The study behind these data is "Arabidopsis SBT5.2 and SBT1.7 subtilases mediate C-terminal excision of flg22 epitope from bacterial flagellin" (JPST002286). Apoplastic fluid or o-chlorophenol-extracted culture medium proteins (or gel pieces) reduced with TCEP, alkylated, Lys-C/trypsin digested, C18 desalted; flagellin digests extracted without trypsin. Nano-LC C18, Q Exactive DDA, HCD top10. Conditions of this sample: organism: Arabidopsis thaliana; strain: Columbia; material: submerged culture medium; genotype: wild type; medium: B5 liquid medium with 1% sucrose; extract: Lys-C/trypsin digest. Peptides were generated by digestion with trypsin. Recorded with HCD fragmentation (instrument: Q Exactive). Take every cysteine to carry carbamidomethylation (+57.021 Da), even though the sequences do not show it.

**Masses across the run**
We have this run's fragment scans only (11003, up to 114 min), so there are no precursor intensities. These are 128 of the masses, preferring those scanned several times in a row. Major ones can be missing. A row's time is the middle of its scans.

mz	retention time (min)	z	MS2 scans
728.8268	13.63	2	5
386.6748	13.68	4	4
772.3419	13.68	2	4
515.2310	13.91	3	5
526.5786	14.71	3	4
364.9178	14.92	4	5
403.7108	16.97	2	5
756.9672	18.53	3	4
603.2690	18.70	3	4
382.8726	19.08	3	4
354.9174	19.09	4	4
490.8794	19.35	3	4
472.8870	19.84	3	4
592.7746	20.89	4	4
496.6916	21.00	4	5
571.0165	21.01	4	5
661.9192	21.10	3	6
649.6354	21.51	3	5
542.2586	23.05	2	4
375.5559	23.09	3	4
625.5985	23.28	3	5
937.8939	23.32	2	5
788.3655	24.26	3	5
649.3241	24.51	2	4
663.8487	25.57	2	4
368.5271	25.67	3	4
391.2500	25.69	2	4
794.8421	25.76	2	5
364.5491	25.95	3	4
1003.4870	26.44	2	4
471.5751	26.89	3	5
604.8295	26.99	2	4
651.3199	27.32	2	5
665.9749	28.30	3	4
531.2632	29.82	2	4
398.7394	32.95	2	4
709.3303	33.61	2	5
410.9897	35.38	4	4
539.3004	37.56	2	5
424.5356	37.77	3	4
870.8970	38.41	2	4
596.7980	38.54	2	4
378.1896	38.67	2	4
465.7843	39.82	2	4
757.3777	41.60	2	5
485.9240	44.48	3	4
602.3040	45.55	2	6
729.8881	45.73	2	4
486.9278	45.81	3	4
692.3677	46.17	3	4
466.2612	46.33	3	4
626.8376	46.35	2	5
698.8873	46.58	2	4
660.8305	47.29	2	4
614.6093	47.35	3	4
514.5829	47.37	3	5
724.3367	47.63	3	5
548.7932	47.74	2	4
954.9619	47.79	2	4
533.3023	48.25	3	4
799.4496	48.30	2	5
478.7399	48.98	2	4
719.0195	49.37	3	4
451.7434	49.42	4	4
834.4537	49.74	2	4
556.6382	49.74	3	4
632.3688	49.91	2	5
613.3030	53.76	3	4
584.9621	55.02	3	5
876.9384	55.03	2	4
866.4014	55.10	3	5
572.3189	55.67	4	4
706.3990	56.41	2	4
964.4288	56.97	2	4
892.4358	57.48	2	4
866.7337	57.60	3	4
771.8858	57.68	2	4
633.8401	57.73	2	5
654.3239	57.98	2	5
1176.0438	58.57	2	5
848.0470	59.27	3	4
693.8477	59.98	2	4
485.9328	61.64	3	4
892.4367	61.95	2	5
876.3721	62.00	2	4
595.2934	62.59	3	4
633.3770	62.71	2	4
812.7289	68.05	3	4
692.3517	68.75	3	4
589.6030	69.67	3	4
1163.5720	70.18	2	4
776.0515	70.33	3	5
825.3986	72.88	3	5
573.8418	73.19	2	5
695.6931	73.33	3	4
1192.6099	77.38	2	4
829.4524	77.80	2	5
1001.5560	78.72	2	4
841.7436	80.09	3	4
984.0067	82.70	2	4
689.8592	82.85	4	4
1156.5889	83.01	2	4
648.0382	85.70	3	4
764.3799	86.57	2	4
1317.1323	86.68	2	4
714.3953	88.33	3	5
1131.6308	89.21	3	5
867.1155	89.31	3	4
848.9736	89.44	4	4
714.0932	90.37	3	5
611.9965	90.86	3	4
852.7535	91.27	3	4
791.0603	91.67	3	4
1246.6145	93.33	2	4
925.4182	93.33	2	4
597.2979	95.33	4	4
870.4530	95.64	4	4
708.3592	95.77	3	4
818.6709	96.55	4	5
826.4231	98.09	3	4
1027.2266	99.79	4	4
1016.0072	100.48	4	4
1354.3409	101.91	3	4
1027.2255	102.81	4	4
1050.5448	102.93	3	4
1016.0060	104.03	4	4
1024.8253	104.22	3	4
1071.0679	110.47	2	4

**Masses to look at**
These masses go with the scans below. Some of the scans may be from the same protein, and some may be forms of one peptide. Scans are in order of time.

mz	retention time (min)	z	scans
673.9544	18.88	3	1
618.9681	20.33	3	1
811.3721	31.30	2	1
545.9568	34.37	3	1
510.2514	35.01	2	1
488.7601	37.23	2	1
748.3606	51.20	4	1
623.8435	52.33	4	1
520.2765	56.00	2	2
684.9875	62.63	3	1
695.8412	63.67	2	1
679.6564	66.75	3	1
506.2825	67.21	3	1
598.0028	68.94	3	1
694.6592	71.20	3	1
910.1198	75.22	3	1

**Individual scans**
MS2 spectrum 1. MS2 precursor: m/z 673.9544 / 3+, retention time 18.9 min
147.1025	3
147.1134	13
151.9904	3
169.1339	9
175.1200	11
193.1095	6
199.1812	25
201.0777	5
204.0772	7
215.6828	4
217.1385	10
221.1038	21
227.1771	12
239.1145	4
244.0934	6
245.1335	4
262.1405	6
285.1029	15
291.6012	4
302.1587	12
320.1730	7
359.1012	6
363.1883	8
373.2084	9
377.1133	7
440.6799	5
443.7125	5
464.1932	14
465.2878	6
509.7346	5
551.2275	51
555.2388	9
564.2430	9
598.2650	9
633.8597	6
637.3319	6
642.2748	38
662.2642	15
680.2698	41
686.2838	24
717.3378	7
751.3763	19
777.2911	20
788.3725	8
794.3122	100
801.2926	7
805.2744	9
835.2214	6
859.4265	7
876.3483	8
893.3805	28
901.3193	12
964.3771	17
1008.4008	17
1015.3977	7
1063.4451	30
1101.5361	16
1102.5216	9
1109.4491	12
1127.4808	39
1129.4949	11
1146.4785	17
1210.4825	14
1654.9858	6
First choice: ILTHDGNCTDVNESCER
Confidence: confident, 99%
Source protein: Prolyl 4-hydroxylase 2 (P4H2, F4JAU3, Arabidopsis thaliana)
Fragment ions: 794.3122 (y(6)); 551.2275 (y(4)); 680.2698 (y(5)); 1127.4808 (b(10)); 893.3805 (y(7)); 199.1812 (a(2)); 221.1038 (internal TH-H2O); 777.2911 (y(6)-NH3); 751.3763 (b(7)); 1008.4008 (y(8)); 662.2642 (y(5)-H2O); 464.1932 (y(3)); 1109.4491 (y(9)); 227.1771 (b(2)); 175.1200 (y(1)); 564.2430 (b(10)++); 555.2388 (y(9)++); 876.3483 (y(7)-NH3); 377.1133 (internal CTD); 244.0934 (internal NE); 359.1012 (internal CTD-H2O); 637.3319 (b(6)); 465.2878 (b(4)); 239.1145 (internal TH)

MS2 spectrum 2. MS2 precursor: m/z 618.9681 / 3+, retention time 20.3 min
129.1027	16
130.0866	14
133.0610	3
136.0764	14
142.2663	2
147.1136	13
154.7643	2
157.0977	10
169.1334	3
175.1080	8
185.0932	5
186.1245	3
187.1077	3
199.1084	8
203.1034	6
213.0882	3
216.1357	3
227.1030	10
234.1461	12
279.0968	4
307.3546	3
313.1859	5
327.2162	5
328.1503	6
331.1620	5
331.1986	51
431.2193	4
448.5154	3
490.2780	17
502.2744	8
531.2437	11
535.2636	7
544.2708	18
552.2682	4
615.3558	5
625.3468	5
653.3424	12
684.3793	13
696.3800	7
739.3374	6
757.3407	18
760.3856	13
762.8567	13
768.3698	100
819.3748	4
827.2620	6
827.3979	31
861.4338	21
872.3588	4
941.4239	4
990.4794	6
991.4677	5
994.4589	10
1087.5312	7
First choice: RAVYYDPETGKEDPSK
Confidence: confident, 99%
Source protein: Ferredoxin--NADP reductase, root isozyme 2, chloroplastic (RFNR2, Q9S9P8, Arabidopsis thaliana) (or a close relative)
Fragment ions: 768.3698 (b(6)); 331.1986 (y(3)); 861.4338 (y(8)); 544.2708 (y(10)++); 490.2780 (b(4)); 129.1027 (y(1)-H2O); 136.0764 (Y immonium); 130.0866 (y(1)-NH3); 147.1136 (y(1)); 762.8567 (b(13)++); 760.3856 (y(7)); 653.3424 (b(5)); 234.1461 (y(2)); 994.4589 (b(8)); 227.1030 (internal PE); 157.0977 (y(3)-H2O++); 199.1084 (internal PE-CO); 1087.5312 (y(10)); 535.2636 (y(10)-H2O++); 990.4794 (y(9)); 328.1503 (internal PET); 327.2162 (b(3)); 313.1859 (y(3)-H2O); 185.0932 (internal PS); 625.3468 (a(5)); 431.2193 (y(8)++); 279.0968 (internal YD); 186.1245 (internal GK); 216.1357 (y(2)-H2O); 213.0882 (internal DP)

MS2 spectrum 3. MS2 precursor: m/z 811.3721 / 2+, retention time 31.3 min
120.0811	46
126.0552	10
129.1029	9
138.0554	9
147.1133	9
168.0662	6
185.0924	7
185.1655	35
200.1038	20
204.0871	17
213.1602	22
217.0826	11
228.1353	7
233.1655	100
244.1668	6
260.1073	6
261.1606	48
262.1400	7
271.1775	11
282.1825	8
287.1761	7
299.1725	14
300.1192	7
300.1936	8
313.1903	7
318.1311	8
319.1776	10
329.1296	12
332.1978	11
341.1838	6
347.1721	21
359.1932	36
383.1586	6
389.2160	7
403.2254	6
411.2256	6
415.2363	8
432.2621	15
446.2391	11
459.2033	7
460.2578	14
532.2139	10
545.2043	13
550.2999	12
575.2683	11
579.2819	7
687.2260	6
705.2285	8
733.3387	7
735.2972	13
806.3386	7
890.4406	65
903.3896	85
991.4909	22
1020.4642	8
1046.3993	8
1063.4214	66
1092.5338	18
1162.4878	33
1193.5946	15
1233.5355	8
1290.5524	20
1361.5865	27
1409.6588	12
First choice: FIAGAVCPACSEPDK
Confidence: confident, 99%
Source protein: Uncharacterized protein (PSPTO_0143, Q88B76, Pseudomonas syringae)
Fragment ions: 233.1655 (a(2)); 903.3896 (y(8)); 1063.4214 (y(9)); 261.1606 (b(2)); 120.0811 (F immonium); 359.1932 (y(3)); 1162.4878 (y(10)); 1361.5865 (y(13)); 200.1038 (internal AGA); 1290.5524 (y(12)); 432.2621 (a(5)); 460.2578 (b(5)); 299.1725 (internal AGAV); 735.2972 (y(6)); 545.2043 (internal PACSE); 329.1296 (internal CPA); 217.0826 (internal SE); 575.2683 (y(5)); 332.1978 (b(3)); 532.2139 (y(9)++); 129.1029 (y(1)-H2O); 147.1133 (y(1)); 1046.3993 (y(9)-NH3); 1233.5355 (y(11)); 313.1903 (internal IAGA); 228.1353 (internal GAV); 262.1400 (y(2)); 806.3386 (y(7)); 389.2160 (b(4)); 260.1073 (internal VC); 341.1838 (y(3)-H2O)
Probable second peptide in the scan: VLSETTTPNEFNAAK (2+, m/z 811.41): 213.1602 (b(2)); 300.1936 (b(3)); 550.2999 (y(5)); 890.4406 (y(8)); 991.4909 (y(9)); 1092.5338 (y(10)); 1409.6588 (y(13))

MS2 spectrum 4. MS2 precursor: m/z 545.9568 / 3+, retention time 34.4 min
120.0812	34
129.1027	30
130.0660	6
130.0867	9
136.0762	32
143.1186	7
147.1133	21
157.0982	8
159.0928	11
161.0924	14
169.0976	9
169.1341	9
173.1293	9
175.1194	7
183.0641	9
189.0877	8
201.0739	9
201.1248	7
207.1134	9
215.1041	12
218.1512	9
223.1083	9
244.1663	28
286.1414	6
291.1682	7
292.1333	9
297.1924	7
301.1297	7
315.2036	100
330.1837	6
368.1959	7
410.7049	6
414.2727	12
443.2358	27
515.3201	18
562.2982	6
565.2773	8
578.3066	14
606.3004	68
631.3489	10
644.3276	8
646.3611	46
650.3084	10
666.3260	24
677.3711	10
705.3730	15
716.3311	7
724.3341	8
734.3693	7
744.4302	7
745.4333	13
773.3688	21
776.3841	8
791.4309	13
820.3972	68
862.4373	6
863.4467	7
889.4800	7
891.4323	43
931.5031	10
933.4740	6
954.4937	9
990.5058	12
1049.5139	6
First choice: RNTAYVDAVMTVPAK
Confidence: confident, 99%
Source protein: Probable UDP-arabinopyranose mutase 5 (RGP5, Q9FFD2, Arabidopsis thaliana)
Fragment ions: 315.2036 (y(3)); 820.3972 (b(7)); 606.3004 (b(5)); 646.3611 (y(6)); 891.4323 (b(8)); 136.0762 (Y immonium); 129.1027 (y(1)-H2O); 443.2358 (b(4)); 147.1133 (y(1)); 515.3201 (y(5)); 705.3730 (b(6)); 578.3066 (a(5)); 745.4333 (y(7)); 215.1041 (internal VD); 990.5058 (b(9)); 414.2727 (y(4)); 677.3711 (a(6)); 931.5031 (y(9)); 218.1512 (y(2)); 130.0867 (y(1)-NH3); 169.0976 (internal PA); 201.1248 (y(2)-NH3); 297.1924 (y(3)-H2O); 410.7049 (b(7)++); 286.1414 (internal VDA)

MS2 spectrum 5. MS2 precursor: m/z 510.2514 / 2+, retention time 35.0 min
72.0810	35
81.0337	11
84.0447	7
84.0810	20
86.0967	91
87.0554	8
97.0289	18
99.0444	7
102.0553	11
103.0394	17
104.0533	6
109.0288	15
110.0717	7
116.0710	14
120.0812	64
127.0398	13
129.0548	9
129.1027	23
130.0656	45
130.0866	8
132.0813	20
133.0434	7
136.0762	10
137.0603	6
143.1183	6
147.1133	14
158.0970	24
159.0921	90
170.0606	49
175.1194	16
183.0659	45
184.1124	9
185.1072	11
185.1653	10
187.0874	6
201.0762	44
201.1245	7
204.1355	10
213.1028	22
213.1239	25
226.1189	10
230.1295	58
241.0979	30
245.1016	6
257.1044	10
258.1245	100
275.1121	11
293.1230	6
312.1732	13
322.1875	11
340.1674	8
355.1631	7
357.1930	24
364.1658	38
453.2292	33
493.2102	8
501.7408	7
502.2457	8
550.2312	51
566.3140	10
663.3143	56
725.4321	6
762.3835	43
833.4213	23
First choice: WAVLGECGK
Confidence: confident, 99%
Source protein: Prolyl 4-hydroxylase 2 (P4H2, F4JAU3, Arabidopsis thaliana)
Fragment ions: 258.1245 (b(2)); 86.0967 (L/I immonium); 159.0921 (W immonium); 230.1295 (a(2)); 663.3143 (y(6)); 550.2312 (y(5)); 762.3835 (y(7)); 364.1658 (y(3)); 72.0810 (V immonium); 357.1930 (b(3)); 129.1027 (y(1)-H2O); 833.4213 (y(8)); 84.0810 (K-NH3 immonium); 147.1133 (y(1)); 102.0553 (E immonium); 204.1355 (y(2)); 502.2457 (precursor-NH3++ 13C); 130.0866 (y(1)-NH3); 493.2102 (y(4)); 84.0447 (E-H2O immonium); 501.7408 (precursor-NH3++); 133.0434 (C(cam) immonium)

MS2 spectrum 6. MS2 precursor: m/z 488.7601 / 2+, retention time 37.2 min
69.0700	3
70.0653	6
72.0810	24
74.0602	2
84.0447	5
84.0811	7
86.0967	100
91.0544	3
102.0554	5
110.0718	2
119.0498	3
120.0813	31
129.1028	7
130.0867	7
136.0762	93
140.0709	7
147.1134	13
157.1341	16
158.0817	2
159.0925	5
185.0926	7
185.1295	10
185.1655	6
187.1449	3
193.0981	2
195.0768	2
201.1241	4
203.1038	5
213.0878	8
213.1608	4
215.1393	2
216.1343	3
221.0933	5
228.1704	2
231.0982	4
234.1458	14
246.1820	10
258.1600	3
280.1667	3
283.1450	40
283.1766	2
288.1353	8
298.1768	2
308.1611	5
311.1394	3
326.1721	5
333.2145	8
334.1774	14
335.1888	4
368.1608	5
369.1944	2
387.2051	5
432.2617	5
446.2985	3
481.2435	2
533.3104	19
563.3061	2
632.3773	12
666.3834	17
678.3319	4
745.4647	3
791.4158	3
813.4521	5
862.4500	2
First choice: YFGYLVSK
Confidence: confident, 99%
Source protein: Probable UDP-arabinopyranose mutase 5 (RGP5, Q9FFD2, Arabidopsis thaliana)
Fragment ions: 86.0967 (L/I immonium); 136.0762 (Y immonium); 283.1450 (a(2)); 120.0813 (F immonium); 72.0810 (V immonium); 666.3834 (y(6)); 334.1774 (internal GYL); 234.1458 (y(2)); 147.1134 (y(1)); 333.2145 (y(3)); 130.0867 (y(1)-NH3); 129.1028 (y(1)-H2O); 84.0811 (K-NH3 immonium); 185.1655 (internal LV-CO); 221.0933 (internal GY); 368.1608 (b(3)); 813.4521 (y(7)); 213.1608 (internal LV); 446.2985 (y(4)); 311.1394 (b(2)); 216.1343 (y(2)-H2O); 193.0981 (internal GY-CO); 481.2435 (internal FGYL); 215.1393 (y(4)-NH3++)
Probable second peptide in the scan: ETIVTWVK (2+, m/z 488.28): 231.0982 (b(2)); 246.1820 (y(2)); 432.2617 (y(3)); 533.3104 (y(4)); 632.3773 (y(5)); 745.4647 (y(6))

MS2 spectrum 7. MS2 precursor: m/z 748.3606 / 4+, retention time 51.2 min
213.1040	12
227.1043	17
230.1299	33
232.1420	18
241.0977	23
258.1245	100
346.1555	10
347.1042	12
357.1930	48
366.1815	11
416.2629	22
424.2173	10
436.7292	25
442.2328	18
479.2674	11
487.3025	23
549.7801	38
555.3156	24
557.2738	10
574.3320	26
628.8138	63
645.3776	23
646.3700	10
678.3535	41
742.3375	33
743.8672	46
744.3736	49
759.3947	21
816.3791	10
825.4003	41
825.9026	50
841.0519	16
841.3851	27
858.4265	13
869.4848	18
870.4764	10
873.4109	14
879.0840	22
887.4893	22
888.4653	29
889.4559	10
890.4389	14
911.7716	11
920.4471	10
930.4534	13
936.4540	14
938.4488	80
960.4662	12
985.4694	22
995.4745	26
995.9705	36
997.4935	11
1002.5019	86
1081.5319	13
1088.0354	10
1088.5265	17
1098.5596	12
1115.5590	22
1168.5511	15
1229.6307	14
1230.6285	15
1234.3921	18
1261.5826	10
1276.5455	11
First choice: WAVLGECGKNPEYMVGTPEIPGNCRR
Confidence: probable, 90%
Source protein: Prolyl 4-hydroxylase 2 (P4H2, F4JAU3, Arabidopsis thaliana)
Fragment ions: 258.1245 (b(2)); 938.4488 (y(16)++); 628.8138 (y(11)++); 825.9026 (y(14)++ 13C); 744.3736 (y(13)++ 13C); 357.1930 (b(3)); 743.8672 (y(13)++); 825.4003 (y(14)++); 678.3535 (y(12)++); 549.7801 (y(9)++); 995.9705 (b(18)++ 13C); 742.3375 (y(6)-NH3); 230.1299 (a(2)); 841.3851 (y(22)+++ 13C); 995.4745 (b(18)++); 436.7292 (y(7)++); 227.1043 (internal PE); 841.0519 (y(22)+++); 1081.5319 (y(9)-NH3); 1098.5596 (y(9)); 347.1042 (internal GEC); 911.7716 (y(24)+++); 346.1555 (internal CGK); 1088.0354 (y(19)++); 816.3791 (b(7))

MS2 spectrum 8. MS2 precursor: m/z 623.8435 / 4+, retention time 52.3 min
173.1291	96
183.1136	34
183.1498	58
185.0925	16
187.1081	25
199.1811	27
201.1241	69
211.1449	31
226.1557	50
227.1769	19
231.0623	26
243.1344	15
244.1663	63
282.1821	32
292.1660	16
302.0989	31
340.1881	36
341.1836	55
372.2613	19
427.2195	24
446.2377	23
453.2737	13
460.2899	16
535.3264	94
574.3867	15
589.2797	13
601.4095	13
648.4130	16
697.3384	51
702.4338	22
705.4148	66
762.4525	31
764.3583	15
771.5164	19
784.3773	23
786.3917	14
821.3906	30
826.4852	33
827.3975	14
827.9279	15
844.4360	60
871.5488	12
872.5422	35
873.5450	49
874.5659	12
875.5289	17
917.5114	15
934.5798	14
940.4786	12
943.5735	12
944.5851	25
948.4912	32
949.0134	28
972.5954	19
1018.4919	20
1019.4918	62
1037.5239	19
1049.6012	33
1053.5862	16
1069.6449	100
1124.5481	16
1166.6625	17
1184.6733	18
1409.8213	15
First choice: VTVSPIELEDPKDPPLNLYKPK
Confidence: probable, 90%
Source protein: Ferredoxin--NADP reductase, root isozyme 2, chloroplastic (RFNR2, Q9S9P8, Arabidopsis thaliana)
Fragment ions: 1069.6449 (y(9)); 173.1291 (a(2)); 535.3264 (y(4)); 201.1241 (b(2)); 705.4148 (y(12)++); 244.1663 (y(2)); 341.1836 (internal DPK); 697.3384 (internal PIELED); 226.1557 (y(2)-H2O); 340.1881 (internal PIE); 183.1136 (b(2)-H2O); 282.1821 (b(3)-H2O); 762.4525 (y(6)); 427.2195 (internal SPIE); 372.2613 (y(3)); 972.5954 (y(8)); 1184.6733 (y(10)); 1166.6625 (y(10)-H2O); 875.5289 (y(7)); 648.4130 (y(5)); 1053.5862 (y(18)++); 1409.8213 (y(12)); 453.2737 (internal PIEL)

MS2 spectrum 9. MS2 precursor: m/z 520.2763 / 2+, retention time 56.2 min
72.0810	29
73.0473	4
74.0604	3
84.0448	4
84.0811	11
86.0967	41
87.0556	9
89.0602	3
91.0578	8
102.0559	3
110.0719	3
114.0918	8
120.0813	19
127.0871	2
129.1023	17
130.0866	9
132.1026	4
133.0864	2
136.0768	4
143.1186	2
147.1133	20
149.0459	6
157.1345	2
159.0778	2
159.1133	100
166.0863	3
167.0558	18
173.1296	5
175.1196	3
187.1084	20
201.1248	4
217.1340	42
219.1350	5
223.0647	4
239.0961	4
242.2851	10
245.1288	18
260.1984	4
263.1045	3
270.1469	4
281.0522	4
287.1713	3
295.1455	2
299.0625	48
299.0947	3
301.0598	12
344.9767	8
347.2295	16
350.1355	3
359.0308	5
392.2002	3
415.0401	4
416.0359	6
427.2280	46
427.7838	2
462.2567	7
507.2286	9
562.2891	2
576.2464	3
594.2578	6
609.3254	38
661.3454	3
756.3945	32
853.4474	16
First choice: SVPFFDSLK
Confidence: confident, 99%
Source protein: Probable UDP-arabinopyranose mutase 5 (RGP5, Q9FFD2, Arabidopsis thaliana)
Fragment ions: 159.1133 (a(2)); 427.2280 (y(7)++); 217.1340 (internal PF-CO); 86.0967 (L/I immonium); 609.3254 (y(5)); 756.3945 (y(6)); 72.0810 (V immonium); 187.1084 (b(2)); 147.1133 (y(1)); 120.0813 (F immonium); 245.1288 (internal PF); 129.1023 (y(1)-H2O); 347.2295 (y(3)); 853.4474 (y(7)); 84.0811 (K-NH3 immonium); 130.0866 (y(1)-NH3); 507.2286 (internal PFFD); 462.2567 (y(4)); 594.2578 (internal PFFDS); 173.1296 (internal SL-CO); 260.1984 (y(2)); 201.1248 (internal SL); 350.1355 (internal FDS); 392.2002 (internal PFF); 263.1045 (internal FD); 295.1455 (internal FF)

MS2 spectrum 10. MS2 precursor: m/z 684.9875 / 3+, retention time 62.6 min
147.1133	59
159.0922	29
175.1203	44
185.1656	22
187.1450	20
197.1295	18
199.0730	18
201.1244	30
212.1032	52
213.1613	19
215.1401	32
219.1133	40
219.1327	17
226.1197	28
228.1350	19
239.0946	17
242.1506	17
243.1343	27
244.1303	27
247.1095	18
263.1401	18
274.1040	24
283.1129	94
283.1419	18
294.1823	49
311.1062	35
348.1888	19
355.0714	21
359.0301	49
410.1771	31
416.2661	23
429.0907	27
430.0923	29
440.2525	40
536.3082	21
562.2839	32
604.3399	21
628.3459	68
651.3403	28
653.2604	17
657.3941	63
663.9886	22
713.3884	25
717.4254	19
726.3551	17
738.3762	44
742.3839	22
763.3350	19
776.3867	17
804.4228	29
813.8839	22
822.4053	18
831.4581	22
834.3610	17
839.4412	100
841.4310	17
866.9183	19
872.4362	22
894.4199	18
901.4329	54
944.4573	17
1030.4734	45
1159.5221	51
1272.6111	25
First choice: M(+15.99)YVQDKIEEYSDEIFK
Confidence: confident, 99%
Source protein: Ferredoxin--NADP reductase, root isozyme 2, chloroplastic (RFNR2, Q9S9P8, Arabidopsis thaliana) (or a close relative)
Fragment ions: 283.1129 (a(2)); 147.1133 (y(1)); 901.4329 (y(7)); 1159.5221 (y(9)); 294.1823 (y(2)); 1030.4734 (y(8)); 738.3762 (y(6)); 311.1062 (b(2)); 410.1771 (b(3)); 651.3403 (y(5)); 1272.6111 (y(10)); 813.8839 (y(13)-NH3++); 536.3082 (y(4)); 763.3350 (b(6)-H2O); 822.4053 (y(13)++); 247.1095 (b(2)-CH4SO); 653.2604 (b(5)); 944.4573 (y(15)-H2O++)

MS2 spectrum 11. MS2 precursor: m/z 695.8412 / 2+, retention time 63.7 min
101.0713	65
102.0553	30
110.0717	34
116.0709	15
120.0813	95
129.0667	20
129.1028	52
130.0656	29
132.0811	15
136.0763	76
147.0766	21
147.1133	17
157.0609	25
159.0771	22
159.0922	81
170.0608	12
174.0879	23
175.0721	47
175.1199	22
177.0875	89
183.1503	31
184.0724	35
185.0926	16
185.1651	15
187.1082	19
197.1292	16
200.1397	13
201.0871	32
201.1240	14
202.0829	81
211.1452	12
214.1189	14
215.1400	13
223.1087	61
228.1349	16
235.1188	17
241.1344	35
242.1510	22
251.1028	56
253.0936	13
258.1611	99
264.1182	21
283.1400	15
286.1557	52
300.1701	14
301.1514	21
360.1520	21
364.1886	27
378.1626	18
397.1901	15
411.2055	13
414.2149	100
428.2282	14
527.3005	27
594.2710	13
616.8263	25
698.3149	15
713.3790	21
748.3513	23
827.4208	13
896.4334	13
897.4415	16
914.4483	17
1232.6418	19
First choice: WVQLWNSVNSSA
Confidence: confident, 99%
Source protein: Probable UDP-arabinopyranose mutase 5 (RGP5, Q9FFD2, Arabidopsis thaliana)
Fragment ions: 414.2149 (b(3)); 258.1611 (a(2)); 177.0875 (y(2)); 159.0922 (W immonium); 101.0713 (Q immonium); 286.1557 (b(2)); 527.3005 (b(4)); 159.0771 (y(2)-H2O); 360.1520 (y(4)-H2O); 301.1514 (internal NSV); 713.3790 (b(5)); 264.1182 (y(3)); 378.1626 (y(4)); 914.4483 (b(7)); 283.1400 (internal NSV-H2O); 397.1901 (b(3)-NH3); 428.2282 (internal QLW); 827.4208 (b(6))

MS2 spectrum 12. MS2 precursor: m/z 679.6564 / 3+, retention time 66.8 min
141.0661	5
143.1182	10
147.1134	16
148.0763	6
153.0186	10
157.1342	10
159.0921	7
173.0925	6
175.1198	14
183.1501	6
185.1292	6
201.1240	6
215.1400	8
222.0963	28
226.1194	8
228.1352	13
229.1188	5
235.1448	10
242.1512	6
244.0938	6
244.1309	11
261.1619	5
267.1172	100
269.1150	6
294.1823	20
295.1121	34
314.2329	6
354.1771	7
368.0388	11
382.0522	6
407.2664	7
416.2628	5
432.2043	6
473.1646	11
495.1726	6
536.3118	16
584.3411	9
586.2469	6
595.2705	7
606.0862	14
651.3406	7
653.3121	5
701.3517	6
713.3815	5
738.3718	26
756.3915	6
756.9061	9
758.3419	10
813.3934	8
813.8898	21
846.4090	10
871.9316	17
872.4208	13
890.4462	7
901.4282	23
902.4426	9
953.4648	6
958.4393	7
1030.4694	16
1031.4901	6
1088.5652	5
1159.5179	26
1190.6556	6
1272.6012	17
Against scan 10, the neutral mass is about 15.99 Da lighter. Shared peaks include that scan's y(2), y(4), y(5), y(6), y(7), y(8), y(9) and y(10). Moved by the same mass: that scan's b(2) to 295.1121.
First choice: MYVQDKIEEYSDEIFK
Confidence: confident, 99%
Source protein: Ferredoxin--NADP reductase, root isozyme 2, chloroplastic (RFNR2, Q9S9P8, Arabidopsis thaliana) (or a close relative)
Fragment ions: 267.1172 (a(2)); 295.1121 (b(2)); 1159.5179 (y(9)); 738.3718 (y(6)); 901.4282 (y(7)); 813.8898 (y(13)-NH3++); 294.1823 (y(2)); 1272.6012 (y(10)); 871.9316 (y(14)++); 147.1134 (y(1)); 536.3118 (y(4)); 1030.4694 (y(8)); 228.1352 (internal VQ); 244.1309 (internal DK); 813.3934 (y(13)-H2O++); 651.3406 (y(5)); 407.2664 (y(3)); 244.0938 (internal QD); 953.4648 (y(15)++); 495.1726 (internal EYSD); 261.1619 (internal IF)

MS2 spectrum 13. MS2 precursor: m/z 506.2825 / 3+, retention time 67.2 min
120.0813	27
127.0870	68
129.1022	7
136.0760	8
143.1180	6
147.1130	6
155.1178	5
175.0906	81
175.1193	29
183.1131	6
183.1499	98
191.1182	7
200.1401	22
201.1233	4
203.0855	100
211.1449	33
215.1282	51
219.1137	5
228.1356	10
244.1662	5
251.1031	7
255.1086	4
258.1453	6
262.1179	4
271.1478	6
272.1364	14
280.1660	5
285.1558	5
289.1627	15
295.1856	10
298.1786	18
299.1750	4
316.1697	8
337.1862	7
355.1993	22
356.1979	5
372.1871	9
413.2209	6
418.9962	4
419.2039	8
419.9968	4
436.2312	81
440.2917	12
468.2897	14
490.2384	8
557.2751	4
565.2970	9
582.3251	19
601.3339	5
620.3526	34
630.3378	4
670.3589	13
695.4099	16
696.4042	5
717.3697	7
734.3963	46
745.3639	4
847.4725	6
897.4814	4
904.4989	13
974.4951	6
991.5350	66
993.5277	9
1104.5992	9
First choice: AMLPISGINIAFNR
Confidence: confident, 99%
Source protein: Probable UDP-arabinopyranose mutase 5 (RGP5, Q9FFD2, Arabidopsis thaliana)
Fragment ions: 203.0855 (b(2)); 183.1499 (internal LP-CO); 175.0906 (a(2)); 436.2312 (y(3)); 991.5350 (y(9)); 734.3963 (y(6)); 620.3526 (y(5)); 211.1449 (internal LP); 175.1193 (y(1)); 120.0813 (F immonium); 200.1401 (internal IN-CO); 355.1993 (internal PISG); 582.3251 (internal PISGIN); 298.1786 (internal PIS); 289.1627 (y(2)); 272.1364 (y(2)-NH3); 904.4989 (y(8)); 670.3589 (b(7)); 228.1356 (internal IN); 372.1871 (internal SGIN); 316.1697 (b(3)); 490.2384 (y(4)-NH3); 419.2039 (y(3)-NH3); 191.1182 (internal AF-CO); 717.3697 (y(6)-NH3); 258.1453 (internal ISG); 847.4725 (y(7)); 183.1131 (internal IS-H2O); 413.2209 (b(4)); 285.1558 (internal GIN); 280.1660 (internal PIS-H2O); 219.1137 (internal AF); 601.3339 (y(11)++); 201.1233 (internal IS); 897.4814 (b(9)); 262.1179 (internal FN)

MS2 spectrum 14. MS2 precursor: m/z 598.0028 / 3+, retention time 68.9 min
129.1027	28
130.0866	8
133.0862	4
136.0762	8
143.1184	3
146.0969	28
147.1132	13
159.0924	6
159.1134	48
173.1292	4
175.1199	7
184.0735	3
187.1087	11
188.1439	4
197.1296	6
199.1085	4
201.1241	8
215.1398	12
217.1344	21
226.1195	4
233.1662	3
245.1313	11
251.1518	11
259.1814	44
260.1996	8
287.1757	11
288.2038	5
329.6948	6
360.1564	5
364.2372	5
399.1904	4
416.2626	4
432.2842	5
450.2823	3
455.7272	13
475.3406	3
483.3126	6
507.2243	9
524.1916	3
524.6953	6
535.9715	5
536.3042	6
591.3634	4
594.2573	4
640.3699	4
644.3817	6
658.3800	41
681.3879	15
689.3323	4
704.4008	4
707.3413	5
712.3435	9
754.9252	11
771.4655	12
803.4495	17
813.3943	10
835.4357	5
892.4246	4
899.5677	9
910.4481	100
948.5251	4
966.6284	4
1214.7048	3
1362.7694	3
Against scan 9, the neutral mass is about 752.45 Da heavier. Shared peaks include that scan's b(2), y(1) and y(2). Shifted by that mass, divided by the ion's charge: scan 9's y(4) to 1214.7048 (y(11) here), y(7)++ to 803.4495 (y(14)++ here).
First choice: SVPFFDSLKLPETALK
Confidence: confident, 99%
Source protein: Probable UDP-arabinopyranose mutase 5 (RGP5, Q9FFD2, Arabidopsis thaliana)
Fragment ions: 159.1134 (a(2)); 658.3800 (y(6)); 129.1027 (y(1)-H2O); 803.4495 (y(14)++); 681.3879 (y(12)++); 147.1132 (y(1)); 771.4655 (y(7)); 754.9252 (y(13)++); 187.1087 (b(2)); 899.5677 (y(8)); 507.2243 (internal PFFD); 260.1996 (y(2)); 130.0866 (y(1)-NH3); 536.3042 (y(14)+++ 13C); 329.6948 (y(6)++); 535.9715 (y(14)+++); 707.3413 (internal PFFDSL); 432.2842 (y(4)); 399.1904 (internal PETA); 594.2573 (internal PFFDS); 640.3699 (y(6)-H2O); 450.2823 (y(8)++); 1214.7048 (y(11))

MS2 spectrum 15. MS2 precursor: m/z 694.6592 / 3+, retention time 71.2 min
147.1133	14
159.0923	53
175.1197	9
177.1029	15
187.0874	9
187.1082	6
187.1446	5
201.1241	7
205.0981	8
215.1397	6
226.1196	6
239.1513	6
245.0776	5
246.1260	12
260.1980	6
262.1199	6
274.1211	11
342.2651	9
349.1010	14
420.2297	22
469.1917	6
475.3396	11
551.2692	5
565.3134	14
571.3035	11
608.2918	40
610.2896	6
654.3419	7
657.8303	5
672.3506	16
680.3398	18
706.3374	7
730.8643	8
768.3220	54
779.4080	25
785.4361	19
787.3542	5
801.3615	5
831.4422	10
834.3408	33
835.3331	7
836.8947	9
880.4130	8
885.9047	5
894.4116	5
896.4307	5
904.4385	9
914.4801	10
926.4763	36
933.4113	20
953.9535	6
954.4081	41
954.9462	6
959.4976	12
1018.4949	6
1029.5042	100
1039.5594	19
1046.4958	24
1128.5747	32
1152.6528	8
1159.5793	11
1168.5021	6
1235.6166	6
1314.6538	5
First choice: VRWETLEDVWCGMCLK
Confidence: confident, 99%
Source protein: Probable UDP-arabinopyranose mutase 5 (RGP5, Q9FFD2, Arabidopsis thaliana)
Fragment ions: 1029.5042 (b(8)); 768.3220 (y(6)); 159.0923 (W immonium); 954.4081 (y(7)); 608.2918 (y(5)); 1128.5747 (b(9)); 420.2297 (y(3)); 785.4361 (b(6)); 672.3506 (b(5)); 147.1133 (y(1)); 349.1010 (internal CGM); 246.1260 (internal CL-CO); 274.1211 (internal CL); 571.3035 (b(4)); 914.4801 (b(7)); 654.3419 (b(5)-H2O); 260.1980 (y(2)); 215.1397 (internal TL); 469.1917 (y(7)-NH3++); 239.1513 (b(2)-NH3); 1168.5021 (y(9)); 1314.6538 (b(10)); 551.2692 (y(4)); 187.1446 (internal TL-CO); 245.0776 (internal ED); 657.8303 (b(10)++)

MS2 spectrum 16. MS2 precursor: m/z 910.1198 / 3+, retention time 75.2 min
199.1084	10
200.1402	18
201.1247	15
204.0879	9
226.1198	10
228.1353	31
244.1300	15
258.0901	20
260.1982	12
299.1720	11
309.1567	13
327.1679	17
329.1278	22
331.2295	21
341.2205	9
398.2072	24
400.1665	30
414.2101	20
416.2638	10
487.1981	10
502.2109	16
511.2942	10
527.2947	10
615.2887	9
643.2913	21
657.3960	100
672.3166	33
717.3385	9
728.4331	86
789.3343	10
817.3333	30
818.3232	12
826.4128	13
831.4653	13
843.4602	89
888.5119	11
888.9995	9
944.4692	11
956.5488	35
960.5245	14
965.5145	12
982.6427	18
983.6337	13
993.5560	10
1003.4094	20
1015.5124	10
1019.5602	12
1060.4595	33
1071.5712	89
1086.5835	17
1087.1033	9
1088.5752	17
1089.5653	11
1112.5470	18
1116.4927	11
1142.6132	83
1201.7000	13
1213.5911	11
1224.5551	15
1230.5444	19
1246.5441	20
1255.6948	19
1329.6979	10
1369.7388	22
First choice: SGVPCAASCGLWLNLADLDAPTQALK
Confidence: confident, 99%
Source protein: Probable UDP-arabinopyranose mutase 5 (RGP5, Q9FFD2, Arabidopsis thaliana)
Fragment ions: 657.3960 (y(6)); 843.4602 (y(8)); 1071.5712 (y(10)); 728.4331 (y(7)); 1142.6132 (y(11)); 956.5488 (y(9)); 1060.4595 (b(11)); 228.1353 (internal LN); 400.1665 (internal PCAA); 398.2072 (internal APTQ); 1369.7388 (y(13)); 329.1278 (internal PCA); 643.2913 (b(7)); 1246.5441 (b(12)); 258.0901 (internal PC); 1255.6948 (y(12)); 200.1402 (internal LN-CO); 327.1679 (internal PTQ); 244.1300 (b(3)); 309.1567 (internal PTQ-H2O); 260.1982 (y(2)); 299.1720 (internal NLA); 199.1084 (internal PT); 226.1198 (b(3)-H2O); 487.1981 (internal PCAAS); 341.2205 (internal LNL)

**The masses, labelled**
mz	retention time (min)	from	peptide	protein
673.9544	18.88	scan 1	ILTHDGNCTDVNESCER	P4H2
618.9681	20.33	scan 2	RAVYYDPETGKEDPSK	RFNR2 (or a close relative)
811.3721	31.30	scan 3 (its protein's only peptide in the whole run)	FIAGAVCPACSEPDK	Uncharacterized protein (Q88B76) (rests on one peptide)
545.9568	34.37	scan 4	RNTAYVDAVMTVPAK	RGP5
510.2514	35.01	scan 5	WAVLGECGK	P4H2
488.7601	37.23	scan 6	YFGYLVSK	RGP5
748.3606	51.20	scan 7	WAVLGECGKNPEYMVGTPEIPGNCRR	P4H2
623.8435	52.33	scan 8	VTVSPIELEDPKDPPLNLYKPK	RFNR2
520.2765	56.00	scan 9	SVPFFDSLK	RGP5
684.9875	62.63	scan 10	M(+15.99)YVQDKIEEYSDEIFK	RFNR2 (or a close relative)
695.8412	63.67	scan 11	WVQLWNSVNSSA	RGP5
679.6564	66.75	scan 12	MYVQDKIEEYSDEIFK	RFNR2 (or a close relative)
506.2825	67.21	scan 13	AMLPISGINIAFNR	RGP5
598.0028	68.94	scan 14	SVPFFDSLKLPETALK	RGP5
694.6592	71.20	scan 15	VRWETLEDVWCGMCLK	RGP5
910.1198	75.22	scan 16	SGVPCAASCGLWLNLADLDAPTQALK	RGP5

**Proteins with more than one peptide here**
- Scans 1, 5 and 7: 3 peptides of Prolyl 4-hydroxylase 2 (P4H2, F4JAU3, Arabidopsis thaliana). These scans cover residues 252-294 of its 299 residues.
- Scans 2, 8, 10 and 12: 3 peptides of Ferredoxin--NADP reductase, root isozyme 2, chloroplastic (RFNR2, Q9S9P8, Arabidopsis thaliana). These scans cover residues 76-97, 181-196 and 314-329 of its 382 residues. 2 of the peptides could also come from a close relative.
- Scans 4, 6, 9, 11, 13, 14, 15 and 16: 8 peptides of Probable UDP-arabinopyranose mutase 5 (RGP5, Q9FFD2, Arabidopsis thaliana). These scans cover residues 85-92, 156-181, 185-213, 232-247, 289-304 and 337-348 of its 348 residues.